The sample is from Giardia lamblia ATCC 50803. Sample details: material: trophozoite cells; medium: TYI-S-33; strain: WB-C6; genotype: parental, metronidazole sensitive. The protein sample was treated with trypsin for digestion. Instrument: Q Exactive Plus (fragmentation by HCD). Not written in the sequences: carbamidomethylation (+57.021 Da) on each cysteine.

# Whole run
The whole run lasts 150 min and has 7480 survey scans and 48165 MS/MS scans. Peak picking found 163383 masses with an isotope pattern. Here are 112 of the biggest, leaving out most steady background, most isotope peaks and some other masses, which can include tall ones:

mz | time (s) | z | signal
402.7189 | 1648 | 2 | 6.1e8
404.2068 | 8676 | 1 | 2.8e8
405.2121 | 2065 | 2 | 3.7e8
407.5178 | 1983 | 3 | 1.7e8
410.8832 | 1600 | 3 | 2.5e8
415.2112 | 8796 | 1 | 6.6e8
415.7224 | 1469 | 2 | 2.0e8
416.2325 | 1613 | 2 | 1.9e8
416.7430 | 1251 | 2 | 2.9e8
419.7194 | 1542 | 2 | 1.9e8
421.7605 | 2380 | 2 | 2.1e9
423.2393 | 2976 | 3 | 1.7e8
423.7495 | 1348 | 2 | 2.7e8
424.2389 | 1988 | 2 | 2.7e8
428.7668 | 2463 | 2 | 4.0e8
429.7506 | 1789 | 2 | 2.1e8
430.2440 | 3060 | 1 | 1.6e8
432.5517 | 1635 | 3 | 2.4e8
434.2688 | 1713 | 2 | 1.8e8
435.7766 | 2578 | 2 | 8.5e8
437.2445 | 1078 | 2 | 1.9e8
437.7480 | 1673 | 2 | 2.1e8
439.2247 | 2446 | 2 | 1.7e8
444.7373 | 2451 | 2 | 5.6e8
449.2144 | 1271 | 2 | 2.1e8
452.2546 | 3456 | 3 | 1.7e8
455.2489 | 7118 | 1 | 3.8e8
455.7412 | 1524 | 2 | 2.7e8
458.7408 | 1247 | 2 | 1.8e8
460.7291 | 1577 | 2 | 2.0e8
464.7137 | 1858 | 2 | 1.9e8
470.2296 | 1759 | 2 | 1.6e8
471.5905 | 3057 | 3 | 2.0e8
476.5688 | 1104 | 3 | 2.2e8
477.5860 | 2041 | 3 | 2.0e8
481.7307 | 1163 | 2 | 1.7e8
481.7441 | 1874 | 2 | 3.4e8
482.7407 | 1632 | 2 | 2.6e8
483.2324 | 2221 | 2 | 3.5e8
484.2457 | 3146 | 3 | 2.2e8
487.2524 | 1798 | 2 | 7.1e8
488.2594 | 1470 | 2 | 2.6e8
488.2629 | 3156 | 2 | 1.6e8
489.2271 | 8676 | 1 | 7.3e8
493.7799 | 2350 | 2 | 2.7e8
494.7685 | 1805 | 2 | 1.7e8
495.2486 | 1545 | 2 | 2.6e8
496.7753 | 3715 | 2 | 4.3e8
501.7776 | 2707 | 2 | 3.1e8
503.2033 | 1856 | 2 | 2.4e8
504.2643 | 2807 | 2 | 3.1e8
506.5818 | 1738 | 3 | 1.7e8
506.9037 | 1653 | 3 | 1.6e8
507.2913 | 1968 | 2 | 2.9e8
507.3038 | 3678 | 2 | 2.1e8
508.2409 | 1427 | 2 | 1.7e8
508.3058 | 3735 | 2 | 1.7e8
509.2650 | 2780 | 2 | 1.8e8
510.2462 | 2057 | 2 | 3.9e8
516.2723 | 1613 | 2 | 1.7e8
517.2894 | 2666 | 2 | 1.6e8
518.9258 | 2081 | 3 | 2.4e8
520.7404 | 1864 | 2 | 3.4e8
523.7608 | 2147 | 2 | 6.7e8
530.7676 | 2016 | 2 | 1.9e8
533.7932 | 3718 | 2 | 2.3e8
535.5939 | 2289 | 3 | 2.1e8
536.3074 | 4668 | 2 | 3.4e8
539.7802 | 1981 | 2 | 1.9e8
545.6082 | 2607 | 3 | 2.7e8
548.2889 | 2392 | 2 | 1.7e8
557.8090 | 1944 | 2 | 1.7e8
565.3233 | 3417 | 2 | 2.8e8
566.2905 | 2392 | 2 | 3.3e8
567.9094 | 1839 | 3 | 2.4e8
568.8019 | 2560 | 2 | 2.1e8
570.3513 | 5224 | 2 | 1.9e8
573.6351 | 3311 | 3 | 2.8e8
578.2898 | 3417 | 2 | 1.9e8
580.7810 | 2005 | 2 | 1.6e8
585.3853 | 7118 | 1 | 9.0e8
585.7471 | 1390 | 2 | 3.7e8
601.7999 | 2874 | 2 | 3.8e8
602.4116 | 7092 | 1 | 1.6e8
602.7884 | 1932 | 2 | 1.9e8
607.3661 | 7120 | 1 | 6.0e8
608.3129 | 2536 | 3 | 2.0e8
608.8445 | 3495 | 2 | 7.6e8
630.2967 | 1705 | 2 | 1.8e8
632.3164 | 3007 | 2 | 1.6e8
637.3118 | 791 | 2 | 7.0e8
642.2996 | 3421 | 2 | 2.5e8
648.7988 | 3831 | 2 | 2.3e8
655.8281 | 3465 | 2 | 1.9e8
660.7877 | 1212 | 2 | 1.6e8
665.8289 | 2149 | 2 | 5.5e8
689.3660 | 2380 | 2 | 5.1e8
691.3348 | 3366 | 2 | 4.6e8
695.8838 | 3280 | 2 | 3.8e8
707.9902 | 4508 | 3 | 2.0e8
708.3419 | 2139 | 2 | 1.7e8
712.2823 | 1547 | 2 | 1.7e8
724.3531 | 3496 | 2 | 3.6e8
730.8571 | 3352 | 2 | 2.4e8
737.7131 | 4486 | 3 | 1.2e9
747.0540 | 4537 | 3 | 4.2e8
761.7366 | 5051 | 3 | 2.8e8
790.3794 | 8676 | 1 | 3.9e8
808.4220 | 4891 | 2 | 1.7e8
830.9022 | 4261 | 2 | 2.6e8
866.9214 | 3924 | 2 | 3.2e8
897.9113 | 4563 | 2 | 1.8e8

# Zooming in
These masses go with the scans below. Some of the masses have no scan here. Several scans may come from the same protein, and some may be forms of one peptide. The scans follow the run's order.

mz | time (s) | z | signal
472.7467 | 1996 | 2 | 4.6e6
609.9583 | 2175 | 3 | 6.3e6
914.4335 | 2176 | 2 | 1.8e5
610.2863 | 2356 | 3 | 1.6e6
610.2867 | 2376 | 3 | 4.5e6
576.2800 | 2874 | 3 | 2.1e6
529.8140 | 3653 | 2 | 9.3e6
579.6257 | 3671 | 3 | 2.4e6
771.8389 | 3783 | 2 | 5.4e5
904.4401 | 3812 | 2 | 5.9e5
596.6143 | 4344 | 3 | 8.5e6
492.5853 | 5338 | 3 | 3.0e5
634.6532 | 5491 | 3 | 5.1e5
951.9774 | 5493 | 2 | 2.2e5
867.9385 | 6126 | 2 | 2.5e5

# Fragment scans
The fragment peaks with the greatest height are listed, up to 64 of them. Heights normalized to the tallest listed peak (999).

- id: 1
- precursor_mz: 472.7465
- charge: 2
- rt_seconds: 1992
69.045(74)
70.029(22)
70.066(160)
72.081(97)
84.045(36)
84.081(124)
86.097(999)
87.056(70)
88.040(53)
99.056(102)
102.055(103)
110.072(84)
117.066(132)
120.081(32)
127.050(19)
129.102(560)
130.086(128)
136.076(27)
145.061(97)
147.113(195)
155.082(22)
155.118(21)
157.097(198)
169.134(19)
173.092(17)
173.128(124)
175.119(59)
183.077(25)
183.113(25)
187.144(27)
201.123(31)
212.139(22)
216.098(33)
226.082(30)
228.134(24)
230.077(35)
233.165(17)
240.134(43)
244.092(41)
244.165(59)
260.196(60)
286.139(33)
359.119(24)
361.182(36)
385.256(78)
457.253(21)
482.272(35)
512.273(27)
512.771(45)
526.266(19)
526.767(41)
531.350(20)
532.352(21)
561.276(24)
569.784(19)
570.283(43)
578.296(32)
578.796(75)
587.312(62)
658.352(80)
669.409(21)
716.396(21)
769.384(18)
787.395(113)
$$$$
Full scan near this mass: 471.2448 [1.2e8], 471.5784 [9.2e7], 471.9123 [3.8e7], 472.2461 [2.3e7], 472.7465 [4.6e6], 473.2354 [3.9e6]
Explained peaks:
* 86.097 = immonium L/I
* 129.102 = a2
* 157.097 = b2
* 70.066 = immonium P
* 787.395 = y7
* 102.055 = immonium E
* 72.081 = immonium V
* 658.352 = y6
* 385.256 = y3
* 587.312 = y5
* 175.119 = y1
* 88.040 = immonium D
* 570.283 = y5-NH3
* 84.045 = immonium E-H2O
* 286.139 = b3
* 228.134 = y4-NH3^2
Possible sequences:
1. GVEADSPLR picked at isotope +1	good
Protein: Ankyrin repeat protein 1 (GL50803_0014679, A0A644F065)

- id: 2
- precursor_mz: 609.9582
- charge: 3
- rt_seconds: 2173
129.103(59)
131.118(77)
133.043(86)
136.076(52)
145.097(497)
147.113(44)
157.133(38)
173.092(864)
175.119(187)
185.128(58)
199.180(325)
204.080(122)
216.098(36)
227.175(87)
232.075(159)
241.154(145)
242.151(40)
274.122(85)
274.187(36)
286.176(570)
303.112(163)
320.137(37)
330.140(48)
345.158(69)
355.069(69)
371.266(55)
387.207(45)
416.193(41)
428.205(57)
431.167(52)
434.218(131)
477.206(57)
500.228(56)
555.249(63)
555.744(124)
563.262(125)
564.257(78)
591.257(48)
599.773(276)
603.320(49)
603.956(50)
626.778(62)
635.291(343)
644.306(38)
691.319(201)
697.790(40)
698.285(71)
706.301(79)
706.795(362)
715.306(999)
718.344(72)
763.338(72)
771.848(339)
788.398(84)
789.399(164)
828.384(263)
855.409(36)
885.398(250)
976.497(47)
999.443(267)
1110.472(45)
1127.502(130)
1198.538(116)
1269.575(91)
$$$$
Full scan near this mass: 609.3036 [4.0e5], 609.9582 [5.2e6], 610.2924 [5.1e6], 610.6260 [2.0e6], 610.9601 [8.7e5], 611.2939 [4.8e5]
Explained peaks:
* 715.306 = y12^2
* 173.092 = b2
* 286.176 = b3
* 145.097 = a2
* 706.795 = y12-NH3^2
* 635.291 = y11^2
* 771.848 = y13^2
* 199.180 = int. LI-CO
* 599.773 = y10^2
* 999.443 = y8
* 828.384 = y6
* 885.398 = y7
* 691.319 = y5
* 175.119 = y1
* 303.112 = int. CAA
* 232.075 = int. CA
* 434.218 = y3
* 1127.502 = y9
* 563.262 = y4
* 555.744 = y9-NH3^2
* 204.080 = int. CA-CO
* 1198.538 = y10
* 1269.575 = y11
* 227.175 = int. LI
* 133.043 = immonium C(cam)
* 274.122 = int. IC
* 706.301 = y12-H2O^2
* 564.257 = y9^2
* 763.338 = y13-NH3^2
* 345.158 = int. ICA
* 555.249 = y9-H2O^2
* 626.778 = y11-NH3^2
* 185.128 = int. AL
* 500.228 = y8^2
* 431.167 = int. CAAQ
* 603.956 = precursor-H2O^3
* 591.257 = y10-NH3^2
* 1110.472 = y9-NH3
* 387.207 = int. LIC
* 416.193 = int. ICAA
* 157.133 = int. AL-CO
* 274.187 = y2
Possible sequences:
1. TALICAAQNGHQECVR	firm
Protein: Ankyrin repeat protein 1 (GL50803_0014679, A0A644F065)

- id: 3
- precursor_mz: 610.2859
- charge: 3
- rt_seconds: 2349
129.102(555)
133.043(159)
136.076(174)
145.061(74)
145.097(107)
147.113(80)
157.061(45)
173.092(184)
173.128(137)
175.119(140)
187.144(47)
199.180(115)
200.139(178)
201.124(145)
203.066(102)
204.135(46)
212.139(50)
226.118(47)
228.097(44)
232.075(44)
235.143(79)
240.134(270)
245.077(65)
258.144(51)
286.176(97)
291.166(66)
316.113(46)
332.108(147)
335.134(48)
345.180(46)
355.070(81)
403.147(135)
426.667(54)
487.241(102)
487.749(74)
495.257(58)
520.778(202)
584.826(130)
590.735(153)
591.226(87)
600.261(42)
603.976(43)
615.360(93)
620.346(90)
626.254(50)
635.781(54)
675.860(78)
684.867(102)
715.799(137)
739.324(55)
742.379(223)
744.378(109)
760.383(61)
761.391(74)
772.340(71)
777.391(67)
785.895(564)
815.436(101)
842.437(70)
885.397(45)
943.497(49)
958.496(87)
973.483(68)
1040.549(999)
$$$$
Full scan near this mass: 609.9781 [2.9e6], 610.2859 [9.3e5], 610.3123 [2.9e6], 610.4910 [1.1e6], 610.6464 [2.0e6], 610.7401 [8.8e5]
Compared with scan 2, the neutral mass is about 0.98 Da heavier. The peaks in common include that scan's b2, b3, y1 and y7. Moved by the same mass, divided by the ion's charge: scan 2's y10^2 to 600.261, y11^2 to 635.781, y12^2 to 715.799, y13^2 to 772.340.
Explained peaks:
* 173.092 = b2
* 133.043 = immonium C(cam)
* 175.119 = y1
* 715.799 = y12^2
* 145.097 = a2
* 286.176 = b3
* 772.340 = y13^2
* 635.781 = y11^2
* 885.397 = y7
* 600.261 = y10^2
Possible sequences:
1. TALICAAQN(deam)GHQECVR	good
Protein: Ankyrin repeat protein 1 (GL50803_0014679, A0A644F065)

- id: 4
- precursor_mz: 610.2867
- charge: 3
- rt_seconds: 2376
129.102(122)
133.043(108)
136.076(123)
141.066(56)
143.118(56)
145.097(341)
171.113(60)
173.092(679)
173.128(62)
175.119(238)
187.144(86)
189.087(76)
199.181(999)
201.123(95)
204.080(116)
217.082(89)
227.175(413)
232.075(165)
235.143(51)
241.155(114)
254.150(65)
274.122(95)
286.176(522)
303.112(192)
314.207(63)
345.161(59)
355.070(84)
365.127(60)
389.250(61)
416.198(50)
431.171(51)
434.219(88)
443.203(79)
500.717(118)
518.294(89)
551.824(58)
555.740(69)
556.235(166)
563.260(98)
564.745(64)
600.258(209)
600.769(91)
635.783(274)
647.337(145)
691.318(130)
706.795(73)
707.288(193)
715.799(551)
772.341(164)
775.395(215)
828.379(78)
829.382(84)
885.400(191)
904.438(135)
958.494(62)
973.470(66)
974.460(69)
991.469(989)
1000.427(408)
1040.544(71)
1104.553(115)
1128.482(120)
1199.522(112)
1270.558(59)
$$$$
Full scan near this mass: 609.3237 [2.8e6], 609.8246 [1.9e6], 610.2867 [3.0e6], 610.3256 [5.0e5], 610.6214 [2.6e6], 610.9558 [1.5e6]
The same precursor as scan 3 and at about the same time. Shared peaks include scan 3's b2, b3, y1, y7, y11^2, y12^2 and y13^2.
Explained peaks:
* 199.181 = int. LI-CO
* 173.092 = b2
* 715.799 = y12^2
* 286.176 = b3
* 227.175 = int. LI
* 1000.427 = y8
* 145.097 = a2
* 635.783 = y11^2
* 175.119 = y1
* 707.288 = y12-NH3^2
* 303.112 = int. CAA
* 885.400 = y7
* 556.235 = y9-NH3^2
* 232.075 = int. CA
* 772.341 = y13^2
* 691.318 = y5
* 1128.482 = y9
* 500.717 = y8^2
* 204.080 = int. CA-CO
* 1199.522 = y10
* 133.043 = immonium C(cam)
* 563.260 = y4
* 274.122 = int. IC
* 434.219 = y3
* 443.203 = y7^2
* 828.379 = y6
* 706.795 = y12-H2O^2
* 555.740 = y9-H2O^2
* 564.745 = y9^2
* 1270.558 = y11
* 345.161 = int. ICA
* 431.171 = int. CAAQ
* 416.198 = int. ICAA
Possible sequences:
1. TALICAAQN(deam)GHQECVR	firm
Protein: Ankyrin repeat protein 1 (GL50803_0014679, A0A644F065)

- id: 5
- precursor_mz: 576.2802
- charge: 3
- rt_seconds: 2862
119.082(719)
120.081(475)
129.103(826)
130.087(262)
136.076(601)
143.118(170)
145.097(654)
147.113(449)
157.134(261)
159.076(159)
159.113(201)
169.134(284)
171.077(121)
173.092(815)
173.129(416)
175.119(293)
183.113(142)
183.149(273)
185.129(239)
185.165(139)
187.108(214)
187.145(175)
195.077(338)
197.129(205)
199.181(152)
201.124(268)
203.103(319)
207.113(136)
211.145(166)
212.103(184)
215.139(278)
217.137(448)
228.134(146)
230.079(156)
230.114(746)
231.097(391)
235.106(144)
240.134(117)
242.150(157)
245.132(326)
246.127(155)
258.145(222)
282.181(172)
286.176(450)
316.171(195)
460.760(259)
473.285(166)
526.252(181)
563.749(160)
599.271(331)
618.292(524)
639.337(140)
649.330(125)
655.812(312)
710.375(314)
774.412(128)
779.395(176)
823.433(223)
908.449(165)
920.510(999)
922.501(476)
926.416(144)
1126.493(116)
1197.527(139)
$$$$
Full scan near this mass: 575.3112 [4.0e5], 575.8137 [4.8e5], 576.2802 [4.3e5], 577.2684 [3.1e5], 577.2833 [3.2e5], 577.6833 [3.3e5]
Explained peaks:
* 129.103 = y1-H2O
* 173.092 = b2
* 145.097 = a2
* 618.292 = y5
* 286.176 = b3
* 147.113 = y1
* 599.271 = y11^2
* 655.812 = y12^2
* 130.087 = y1-NH3
* 316.171 = int. ALM
* 563.749 = y10^2
* 926.416 = y8
* 1197.527 = y11
* 1126.493 = y10
Possible sequences:
1. TALMLAAENGHPDCVK	firm
Protein: Ankyrin repeat protein 1 (GL50803_0014679, A0A644F065)
Another precursor seems to contribute: TQPIALYTDK/2 at m/z 575.31, with b2 230.114, y4 526.252, y5 639.337, y6 710.375, y8 920.510

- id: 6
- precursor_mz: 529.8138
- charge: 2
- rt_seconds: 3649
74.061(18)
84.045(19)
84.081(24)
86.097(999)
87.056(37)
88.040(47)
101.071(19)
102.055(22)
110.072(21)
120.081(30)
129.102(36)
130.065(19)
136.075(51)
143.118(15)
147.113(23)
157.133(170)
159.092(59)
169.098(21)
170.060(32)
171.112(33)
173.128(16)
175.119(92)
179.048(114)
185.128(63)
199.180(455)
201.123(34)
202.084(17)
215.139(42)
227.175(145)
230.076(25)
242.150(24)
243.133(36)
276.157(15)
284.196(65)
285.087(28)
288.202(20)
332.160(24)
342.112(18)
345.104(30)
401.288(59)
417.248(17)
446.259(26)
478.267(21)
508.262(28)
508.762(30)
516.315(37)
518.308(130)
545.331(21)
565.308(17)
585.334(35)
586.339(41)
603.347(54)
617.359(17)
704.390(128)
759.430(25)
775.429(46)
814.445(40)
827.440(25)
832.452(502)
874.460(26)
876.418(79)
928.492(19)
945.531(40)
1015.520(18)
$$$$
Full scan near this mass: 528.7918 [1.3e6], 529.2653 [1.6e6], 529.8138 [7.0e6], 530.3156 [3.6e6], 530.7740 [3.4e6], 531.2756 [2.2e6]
Explained peaks:
* 86.097 = immonium L/I
* 832.452 = y8
* 199.180 = a2
* 227.175 = b2
* 704.390 = y6
* 175.119 = y1
* 284.196 = b3
* 401.288 = y3
* 603.347 = y5
* 88.040 = immonium D
* 775.429 = y7
* 814.445 = y8-H2O
* 945.531 = y9
* 516.315 = y4
* 585.334 = y5-H2O
* 171.112 = int. LG
* 242.150 = int. LGA
* 288.202 = y2
* 74.061 = immonium T
* 143.118 = int. LG-CO
Possible sequences:
1. LLGATSDLIR	firm
Protein: Ankyrin repeat protein 1 (GL50803_0014679, A0A644F065)

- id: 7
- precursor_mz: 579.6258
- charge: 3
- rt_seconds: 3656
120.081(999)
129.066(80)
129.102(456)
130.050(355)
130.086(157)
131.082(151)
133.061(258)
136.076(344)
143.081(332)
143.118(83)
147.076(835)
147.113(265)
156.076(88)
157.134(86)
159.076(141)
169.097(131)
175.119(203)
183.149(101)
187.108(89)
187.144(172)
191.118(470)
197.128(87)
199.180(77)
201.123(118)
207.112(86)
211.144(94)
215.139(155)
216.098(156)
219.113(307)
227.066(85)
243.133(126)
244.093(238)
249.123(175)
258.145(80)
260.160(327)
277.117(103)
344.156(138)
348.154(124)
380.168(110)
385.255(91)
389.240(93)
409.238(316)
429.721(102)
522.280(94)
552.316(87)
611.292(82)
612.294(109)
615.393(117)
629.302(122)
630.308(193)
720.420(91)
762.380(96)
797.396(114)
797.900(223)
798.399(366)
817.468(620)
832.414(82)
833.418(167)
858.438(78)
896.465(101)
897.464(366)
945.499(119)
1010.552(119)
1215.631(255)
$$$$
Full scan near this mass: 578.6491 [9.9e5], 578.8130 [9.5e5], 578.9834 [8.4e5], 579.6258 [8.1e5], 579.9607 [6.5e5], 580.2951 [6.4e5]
Explained peaks:
* 129.102 = y1-H2O
* 798.399 = y14^2 13C
* 143.081 = b2
* 147.113 = y1
* 1215.631 = y10
* 797.900 = y14^2
* 833.418 = y15^2
* 130.086 = y1-NH3
* 762.380 = y13^2
* 389.240 = y3
* 258.145 = y2-H2O
Possible sequences:
1. AAANGHPDCVELLLEK	good
Protein: Ankyrin repeat protein 1 (GL50803_0014679, A0A644F065)

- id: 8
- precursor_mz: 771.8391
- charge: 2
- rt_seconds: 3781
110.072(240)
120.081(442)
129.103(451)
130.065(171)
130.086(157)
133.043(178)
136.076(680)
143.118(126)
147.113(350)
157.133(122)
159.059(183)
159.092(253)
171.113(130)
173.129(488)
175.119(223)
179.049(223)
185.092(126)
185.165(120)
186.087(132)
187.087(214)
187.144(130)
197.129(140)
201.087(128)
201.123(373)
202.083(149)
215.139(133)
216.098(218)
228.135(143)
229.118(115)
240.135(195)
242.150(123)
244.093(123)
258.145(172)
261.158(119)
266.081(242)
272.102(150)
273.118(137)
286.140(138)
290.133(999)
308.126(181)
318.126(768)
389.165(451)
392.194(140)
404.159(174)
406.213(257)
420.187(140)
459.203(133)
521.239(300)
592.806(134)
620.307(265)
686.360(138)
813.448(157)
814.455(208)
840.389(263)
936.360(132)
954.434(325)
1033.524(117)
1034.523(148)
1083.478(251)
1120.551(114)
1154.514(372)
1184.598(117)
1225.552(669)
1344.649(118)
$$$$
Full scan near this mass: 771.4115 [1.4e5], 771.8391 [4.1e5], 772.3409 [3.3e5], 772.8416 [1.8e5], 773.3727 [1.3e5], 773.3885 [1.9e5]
Explained peaks:
* 290.133 = a2
* 318.126 = b2
* 136.076 = immonium Y
* 1225.552 = y11
* 129.103 = y1-H2O
* 389.165 = b3
* 1154.514 = y10
* 147.113 = y1
* 954.434 = y8
* 521.239 = y4
* 620.307 = y5
* 840.389 = y7
* 406.213 = y3
* 159.092 = immonium W
* 1083.478 = y9
* 216.098 = int. EN-CO
* 133.043 = immonium C(cam)
* 130.086 = y1-NH3
* 201.087 = int. AE
* 244.093 = int. EN
Possible sequences:
1. MWAAENGYVDCVK	firm
Protein: Ankyrin repeat protein 1 (GL50803_0014679, A0A644F065)

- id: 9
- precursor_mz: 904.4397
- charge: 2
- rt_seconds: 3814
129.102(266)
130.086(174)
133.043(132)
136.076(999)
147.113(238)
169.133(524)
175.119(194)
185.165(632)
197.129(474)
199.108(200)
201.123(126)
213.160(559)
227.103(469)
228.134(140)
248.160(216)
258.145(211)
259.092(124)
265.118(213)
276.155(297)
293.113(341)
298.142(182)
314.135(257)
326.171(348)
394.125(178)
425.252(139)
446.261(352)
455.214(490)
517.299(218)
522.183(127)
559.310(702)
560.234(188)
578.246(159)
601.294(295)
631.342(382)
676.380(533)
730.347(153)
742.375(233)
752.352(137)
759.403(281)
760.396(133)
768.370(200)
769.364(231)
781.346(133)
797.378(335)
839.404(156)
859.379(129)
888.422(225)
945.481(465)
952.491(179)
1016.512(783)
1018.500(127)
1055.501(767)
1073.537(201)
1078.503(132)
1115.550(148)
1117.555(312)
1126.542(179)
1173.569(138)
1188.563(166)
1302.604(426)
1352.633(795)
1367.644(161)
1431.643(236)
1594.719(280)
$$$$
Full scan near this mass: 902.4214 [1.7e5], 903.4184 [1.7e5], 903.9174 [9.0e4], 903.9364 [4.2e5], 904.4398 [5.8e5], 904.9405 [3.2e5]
Explained peaks:
* 136.076 = immonium Y
* 185.165 = a2
* 213.160 = b2
* 945.481 = y8
* 1302.604 = y11
* 631.342 = y6
* 446.261 = y4
* 276.155 = y2
* 601.294 = b5-H2O
* 759.403 = y7
* 1594.719 = y13
* 129.102 = y1-H2O
* 147.113 = y1
* 1431.643 = y12
* 742.375 = y7-NH3
* 517.299 = y5
* 258.145 = y2-H2O
* 1073.537 = y9
* 130.086 = y1-NH3
* 1188.563 = y10
* 522.183 = int. YEND
Possible sequences:
1. LVYENDQWQNAGIEK picked at isotope +1	firm
Protein: Uncharacterized protein (GL50803_007396, A0A644F3C3)

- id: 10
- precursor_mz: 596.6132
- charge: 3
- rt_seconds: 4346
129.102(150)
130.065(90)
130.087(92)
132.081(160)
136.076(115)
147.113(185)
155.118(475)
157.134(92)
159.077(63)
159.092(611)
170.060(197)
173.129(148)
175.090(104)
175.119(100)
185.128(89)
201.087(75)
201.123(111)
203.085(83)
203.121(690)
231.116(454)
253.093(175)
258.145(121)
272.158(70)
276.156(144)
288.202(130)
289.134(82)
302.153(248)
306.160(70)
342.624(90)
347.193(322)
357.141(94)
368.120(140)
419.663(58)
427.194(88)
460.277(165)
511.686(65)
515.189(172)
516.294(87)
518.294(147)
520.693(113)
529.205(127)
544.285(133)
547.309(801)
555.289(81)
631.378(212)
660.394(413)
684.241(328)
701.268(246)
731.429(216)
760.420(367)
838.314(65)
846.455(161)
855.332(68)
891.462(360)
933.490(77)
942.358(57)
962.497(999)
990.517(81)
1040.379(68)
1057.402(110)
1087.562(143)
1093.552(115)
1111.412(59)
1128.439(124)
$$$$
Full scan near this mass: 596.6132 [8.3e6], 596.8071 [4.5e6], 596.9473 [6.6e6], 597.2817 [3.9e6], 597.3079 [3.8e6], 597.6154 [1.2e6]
Explained peaks:
* 547.309 = y5
* 159.092 = immonium W
* 660.394 = y6
* 347.193 = y3
* 701.268 = b5
* 731.429 = y7
* 147.113 = y1
* 515.189 = int. FDHD
* 460.277 = y4
* 846.455 = y8
* 129.102 = y1-H2O
* 276.156 = y2
* 1087.562 = y11
* 368.120 = int. DHD
* 544.285 = y11^2
* 529.205 = b9^2
* 1128.439 = b10
* 258.145 = y2-H2O
* 1057.402 = b9
* 357.141 = int. DPGS
* 130.087 = y1-NH3
* 990.517 = y10
* 933.490 = y9
* 272.158 = int. ALS
* 306.160 = a2
Possible sequences:
1. WFDHDPGSDALSIAEK	firm
Protein: Ankyrin repeat protein 1 (GL50803_0014679, A0A644F065)

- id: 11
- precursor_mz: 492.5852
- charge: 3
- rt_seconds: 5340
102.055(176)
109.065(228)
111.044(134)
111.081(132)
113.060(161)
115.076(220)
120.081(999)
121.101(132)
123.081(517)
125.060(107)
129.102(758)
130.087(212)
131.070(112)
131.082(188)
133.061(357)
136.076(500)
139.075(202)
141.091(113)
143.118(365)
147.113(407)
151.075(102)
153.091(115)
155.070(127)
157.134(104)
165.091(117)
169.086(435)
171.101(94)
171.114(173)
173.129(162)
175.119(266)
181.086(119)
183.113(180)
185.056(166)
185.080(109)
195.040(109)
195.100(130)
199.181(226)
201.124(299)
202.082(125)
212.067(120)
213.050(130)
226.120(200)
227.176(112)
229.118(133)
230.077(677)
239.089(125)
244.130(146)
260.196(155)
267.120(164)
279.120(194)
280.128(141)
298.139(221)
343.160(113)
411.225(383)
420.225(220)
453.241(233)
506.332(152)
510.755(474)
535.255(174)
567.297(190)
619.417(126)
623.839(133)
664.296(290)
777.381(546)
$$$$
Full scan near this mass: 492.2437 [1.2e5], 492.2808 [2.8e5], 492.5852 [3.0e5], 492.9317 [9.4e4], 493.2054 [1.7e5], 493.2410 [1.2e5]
Explained peaks:
* 129.102 = y1-H2O
* 230.077 = b2
* 777.381 = y6
* 510.755 = y8^2
* 147.113 = y1
* 664.296 = y5
* 453.241 = y7^2
* 420.225 = y3
* 130.087 = y1-NH3
* 567.297 = y9^2
* 102.055 = immonium E
* 535.255 = y4
* 260.196 = y2
* 623.839 = y10^2
* 213.050 = b2-NH3
* 202.082 = a2
* 212.067 = b2-H2O
* 343.160 = b3
Possible sequences:
1. DNLIDKLEDCIK	firm
Protein: Uncharacterized protein (GL50803_00113871, A8B6D7)

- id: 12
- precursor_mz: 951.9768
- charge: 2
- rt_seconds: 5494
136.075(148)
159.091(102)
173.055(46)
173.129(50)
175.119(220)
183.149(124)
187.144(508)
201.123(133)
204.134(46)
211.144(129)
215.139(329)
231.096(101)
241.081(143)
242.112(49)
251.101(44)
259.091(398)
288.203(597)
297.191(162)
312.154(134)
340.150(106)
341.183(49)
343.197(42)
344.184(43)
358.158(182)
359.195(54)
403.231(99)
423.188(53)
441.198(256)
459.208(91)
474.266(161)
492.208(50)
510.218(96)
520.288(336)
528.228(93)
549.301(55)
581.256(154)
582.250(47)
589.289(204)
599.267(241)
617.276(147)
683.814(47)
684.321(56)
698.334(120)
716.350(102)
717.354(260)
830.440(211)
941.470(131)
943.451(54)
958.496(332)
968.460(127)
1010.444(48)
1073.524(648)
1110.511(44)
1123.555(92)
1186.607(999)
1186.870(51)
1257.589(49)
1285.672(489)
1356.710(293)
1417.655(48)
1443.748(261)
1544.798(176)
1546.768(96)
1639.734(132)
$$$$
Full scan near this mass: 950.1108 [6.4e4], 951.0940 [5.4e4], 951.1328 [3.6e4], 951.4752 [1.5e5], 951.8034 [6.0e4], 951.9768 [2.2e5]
Explained peaks:
* 1186.607 = y10
* 1073.524 = y9
* 288.203 = y2
* 1285.672 = y11
* 259.091 = b2
* 958.496 = y8
* 1356.710 = y12
* 1443.748 = y13
* 717.354 = y6
* 441.198 = b4-H2O
* 599.267 = b6-H2O
* 175.119 = y1
* 830.440 = y7
* 589.289 = y5
* 358.158 = b3
* 1544.798 = y14
* 474.266 = y4
* 617.276 = b6
* 241.081 = b2-H2O
* 201.123 = int. VT
* 941.470 = y8-NH3
* 698.334 = b7-H2O
* 340.150 = b3-H2O
* 716.350 = b7
* 231.096 = a2
* 403.231 = y3
* 528.228 = b5-H2O
* 459.208 = b4
* 359.195 = int. VTSA
* 173.129 = int. VT-CO
Possible sequences:
1. EEVTSAVLDQLQDADLR picked at isotope +1	firm
Protein: Uncharacterized protein (GL50803_0034094, A8B480)

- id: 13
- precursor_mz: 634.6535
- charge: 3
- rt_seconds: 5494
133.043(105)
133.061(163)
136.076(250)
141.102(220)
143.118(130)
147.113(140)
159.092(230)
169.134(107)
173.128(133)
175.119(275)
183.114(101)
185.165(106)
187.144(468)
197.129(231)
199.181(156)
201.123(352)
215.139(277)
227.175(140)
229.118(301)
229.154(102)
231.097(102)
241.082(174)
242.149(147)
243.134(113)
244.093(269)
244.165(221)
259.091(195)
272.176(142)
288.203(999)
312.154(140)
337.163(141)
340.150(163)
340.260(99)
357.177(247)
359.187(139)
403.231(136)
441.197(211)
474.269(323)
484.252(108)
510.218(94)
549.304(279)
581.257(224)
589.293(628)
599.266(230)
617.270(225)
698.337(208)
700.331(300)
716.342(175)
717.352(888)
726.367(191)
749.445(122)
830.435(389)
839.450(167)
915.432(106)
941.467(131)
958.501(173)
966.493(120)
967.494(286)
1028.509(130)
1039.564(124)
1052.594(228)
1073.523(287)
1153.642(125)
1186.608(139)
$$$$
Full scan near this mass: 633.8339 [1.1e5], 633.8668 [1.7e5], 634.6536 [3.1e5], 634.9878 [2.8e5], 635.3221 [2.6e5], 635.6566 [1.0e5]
Explained peaks:
* 288.203 = y2
* 717.352 = y6
* 589.293 = y5
* 830.435 = y7
* 201.123 = int. VT
* 474.269 = y4
* 229.118 = int. EV
* 700.331 = y6-NH3
* 1073.523 = y9
* 175.119 = y1
* 244.093 = int. DQ
* 357.177 = int. LDQ
* 599.266 = b6-H2O
* 617.270 = b6
* 441.197 = b4-H2O
* 698.337 = b7-H2O
* 259.091 = b2
* 716.342 = b7
* 241.082 = b2-H2O
* 958.501 = y8
* 340.150 = b3-H2O
* 242.149 = int. QL
* 1186.608 = y10
* 403.231 = y3
* 173.128 = int. VT-CO
* 941.467 = y8-NH3
* 231.097 = a2
* 183.114 = int. VT-H2O
Possible sequences:
1. EEVTSAVLDQLQDADLR	firm
Protein: Uncharacterized protein (GL50803_0034094, A8B480)

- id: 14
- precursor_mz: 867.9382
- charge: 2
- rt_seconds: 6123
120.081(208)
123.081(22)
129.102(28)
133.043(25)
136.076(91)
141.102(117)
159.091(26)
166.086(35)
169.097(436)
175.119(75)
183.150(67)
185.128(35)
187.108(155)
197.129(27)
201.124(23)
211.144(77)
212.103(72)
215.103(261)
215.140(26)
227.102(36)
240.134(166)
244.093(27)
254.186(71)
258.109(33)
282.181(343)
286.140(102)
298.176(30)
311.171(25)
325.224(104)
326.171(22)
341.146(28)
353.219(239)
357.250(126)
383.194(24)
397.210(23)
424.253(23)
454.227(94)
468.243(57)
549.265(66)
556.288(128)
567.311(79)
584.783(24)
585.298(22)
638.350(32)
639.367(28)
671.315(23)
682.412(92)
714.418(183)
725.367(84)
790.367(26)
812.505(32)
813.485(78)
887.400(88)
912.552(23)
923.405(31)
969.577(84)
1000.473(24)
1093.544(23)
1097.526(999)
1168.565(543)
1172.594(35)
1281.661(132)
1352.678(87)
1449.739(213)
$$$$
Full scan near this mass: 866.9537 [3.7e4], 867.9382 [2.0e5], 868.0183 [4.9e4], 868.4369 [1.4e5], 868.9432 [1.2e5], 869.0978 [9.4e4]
Explained peaks:
* 1097.526 = y9
* 1168.565 = y10
* 169.097 = int. AP
* 282.181 = int. PAI
* 215.103 = b2
* 353.219 = int. APAI
* 1449.739 = y13
* 120.081 = immonium F
* 240.134 = int. APA
* 187.108 = a2
* 556.288 = y4
* 141.102 = int. AP-CO
* 286.140 = b3
* 454.227 = b5
* 1352.678 = y12
* 725.367 = y13^2
* 567.311 = b6
* 211.144 = int. PL
* 175.119 = y1
* 183.150 = int. PL-CO
* 549.265 = y9^2
* 185.128 = int. AI
* 638.350 = b7
* 298.176 = int. PLS
* 584.783 = y10^2
* 1000.473 = y8
* 383.194 = b4
* 201.124 = int. LS
* 671.315 = y5
Possible sequences:
1. DVAPAIAPLSEDFFSR	firm
Protein: Uncharacterized protein (GL50803_007396, A0A644F3C3)

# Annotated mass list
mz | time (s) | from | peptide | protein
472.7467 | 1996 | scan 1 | GVEADSPLR picked at isotope +1 | Ankyrin repeat protein 1 (A0A644F065)
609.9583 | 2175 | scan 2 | TALICAAQNGHQECVR | Ankyrin repeat protein 1 (A0A644F065)
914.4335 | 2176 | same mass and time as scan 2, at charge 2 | TALICAAQNGHQECVR | Ankyrin repeat protein 1 (A0A644F065)
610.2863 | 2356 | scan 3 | TALICAAQN(deam)GHQECVR | Ankyrin repeat protein 1 (A0A644F065)
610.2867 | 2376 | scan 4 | TALICAAQN(deam)GHQECVR | Ankyrin repeat protein 1 (A0A644F065)
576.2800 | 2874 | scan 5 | TALMLAAENGHPDCVK | Ankyrin repeat protein 1 (A0A644F065)
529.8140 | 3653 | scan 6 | LLGATSDLIR | Ankyrin repeat protein 1 (A0A644F065)
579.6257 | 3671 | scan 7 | AAANGHPDCVELLLEK | Ankyrin repeat protein 1 (A0A644F065)
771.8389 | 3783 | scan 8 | MWAAENGYVDCVK | Ankyrin repeat protein 1 (A0A644F065)
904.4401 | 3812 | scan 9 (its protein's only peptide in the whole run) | LVYENDQWQNAGIEK picked at isotope +1 | Uncharacterized protein (A0A644F3C3) (rests on one peptide)
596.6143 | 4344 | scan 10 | WFDHDPGSDALSIAEK | Ankyrin repeat protein 1 (A0A644F065)
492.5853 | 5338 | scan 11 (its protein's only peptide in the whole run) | DNLIDKLEDCIK | Uncharacterized protein (A8B6D7) (rests on one peptide)
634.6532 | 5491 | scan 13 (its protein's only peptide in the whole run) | EEVTSAVLDQLQDADLR | Uncharacterized protein (A8B480) (rests on one peptide)
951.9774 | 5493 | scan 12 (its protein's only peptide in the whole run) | EEVTSAVLDQLQDADLR picked at isotope +1 | Uncharacterized protein (A8B480) (rests on one peptide)
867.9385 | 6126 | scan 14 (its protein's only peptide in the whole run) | DVAPAIAPLSEDFFSR | Uncharacterized protein (A0A644F3C3) (rests on one peptide)

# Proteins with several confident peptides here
- Scans 1, 2, 3, 4, 5, 6, 7, 8 and 10: 7 peptides of Ankyrin repeat protein 1 (GL50803_0014679, A0A644F065). These scans cover residues 10-18, 38-47, 58-70, 122-137, 148-163, 301-316 and 397-412 of its 432 residues.
- Scans 9 and 14: 2 peptides of Uncharacterized protein (GL50803_007396, A0A644F3C3). These scans cover residues 8-23 and 38-52 of its 106 residues.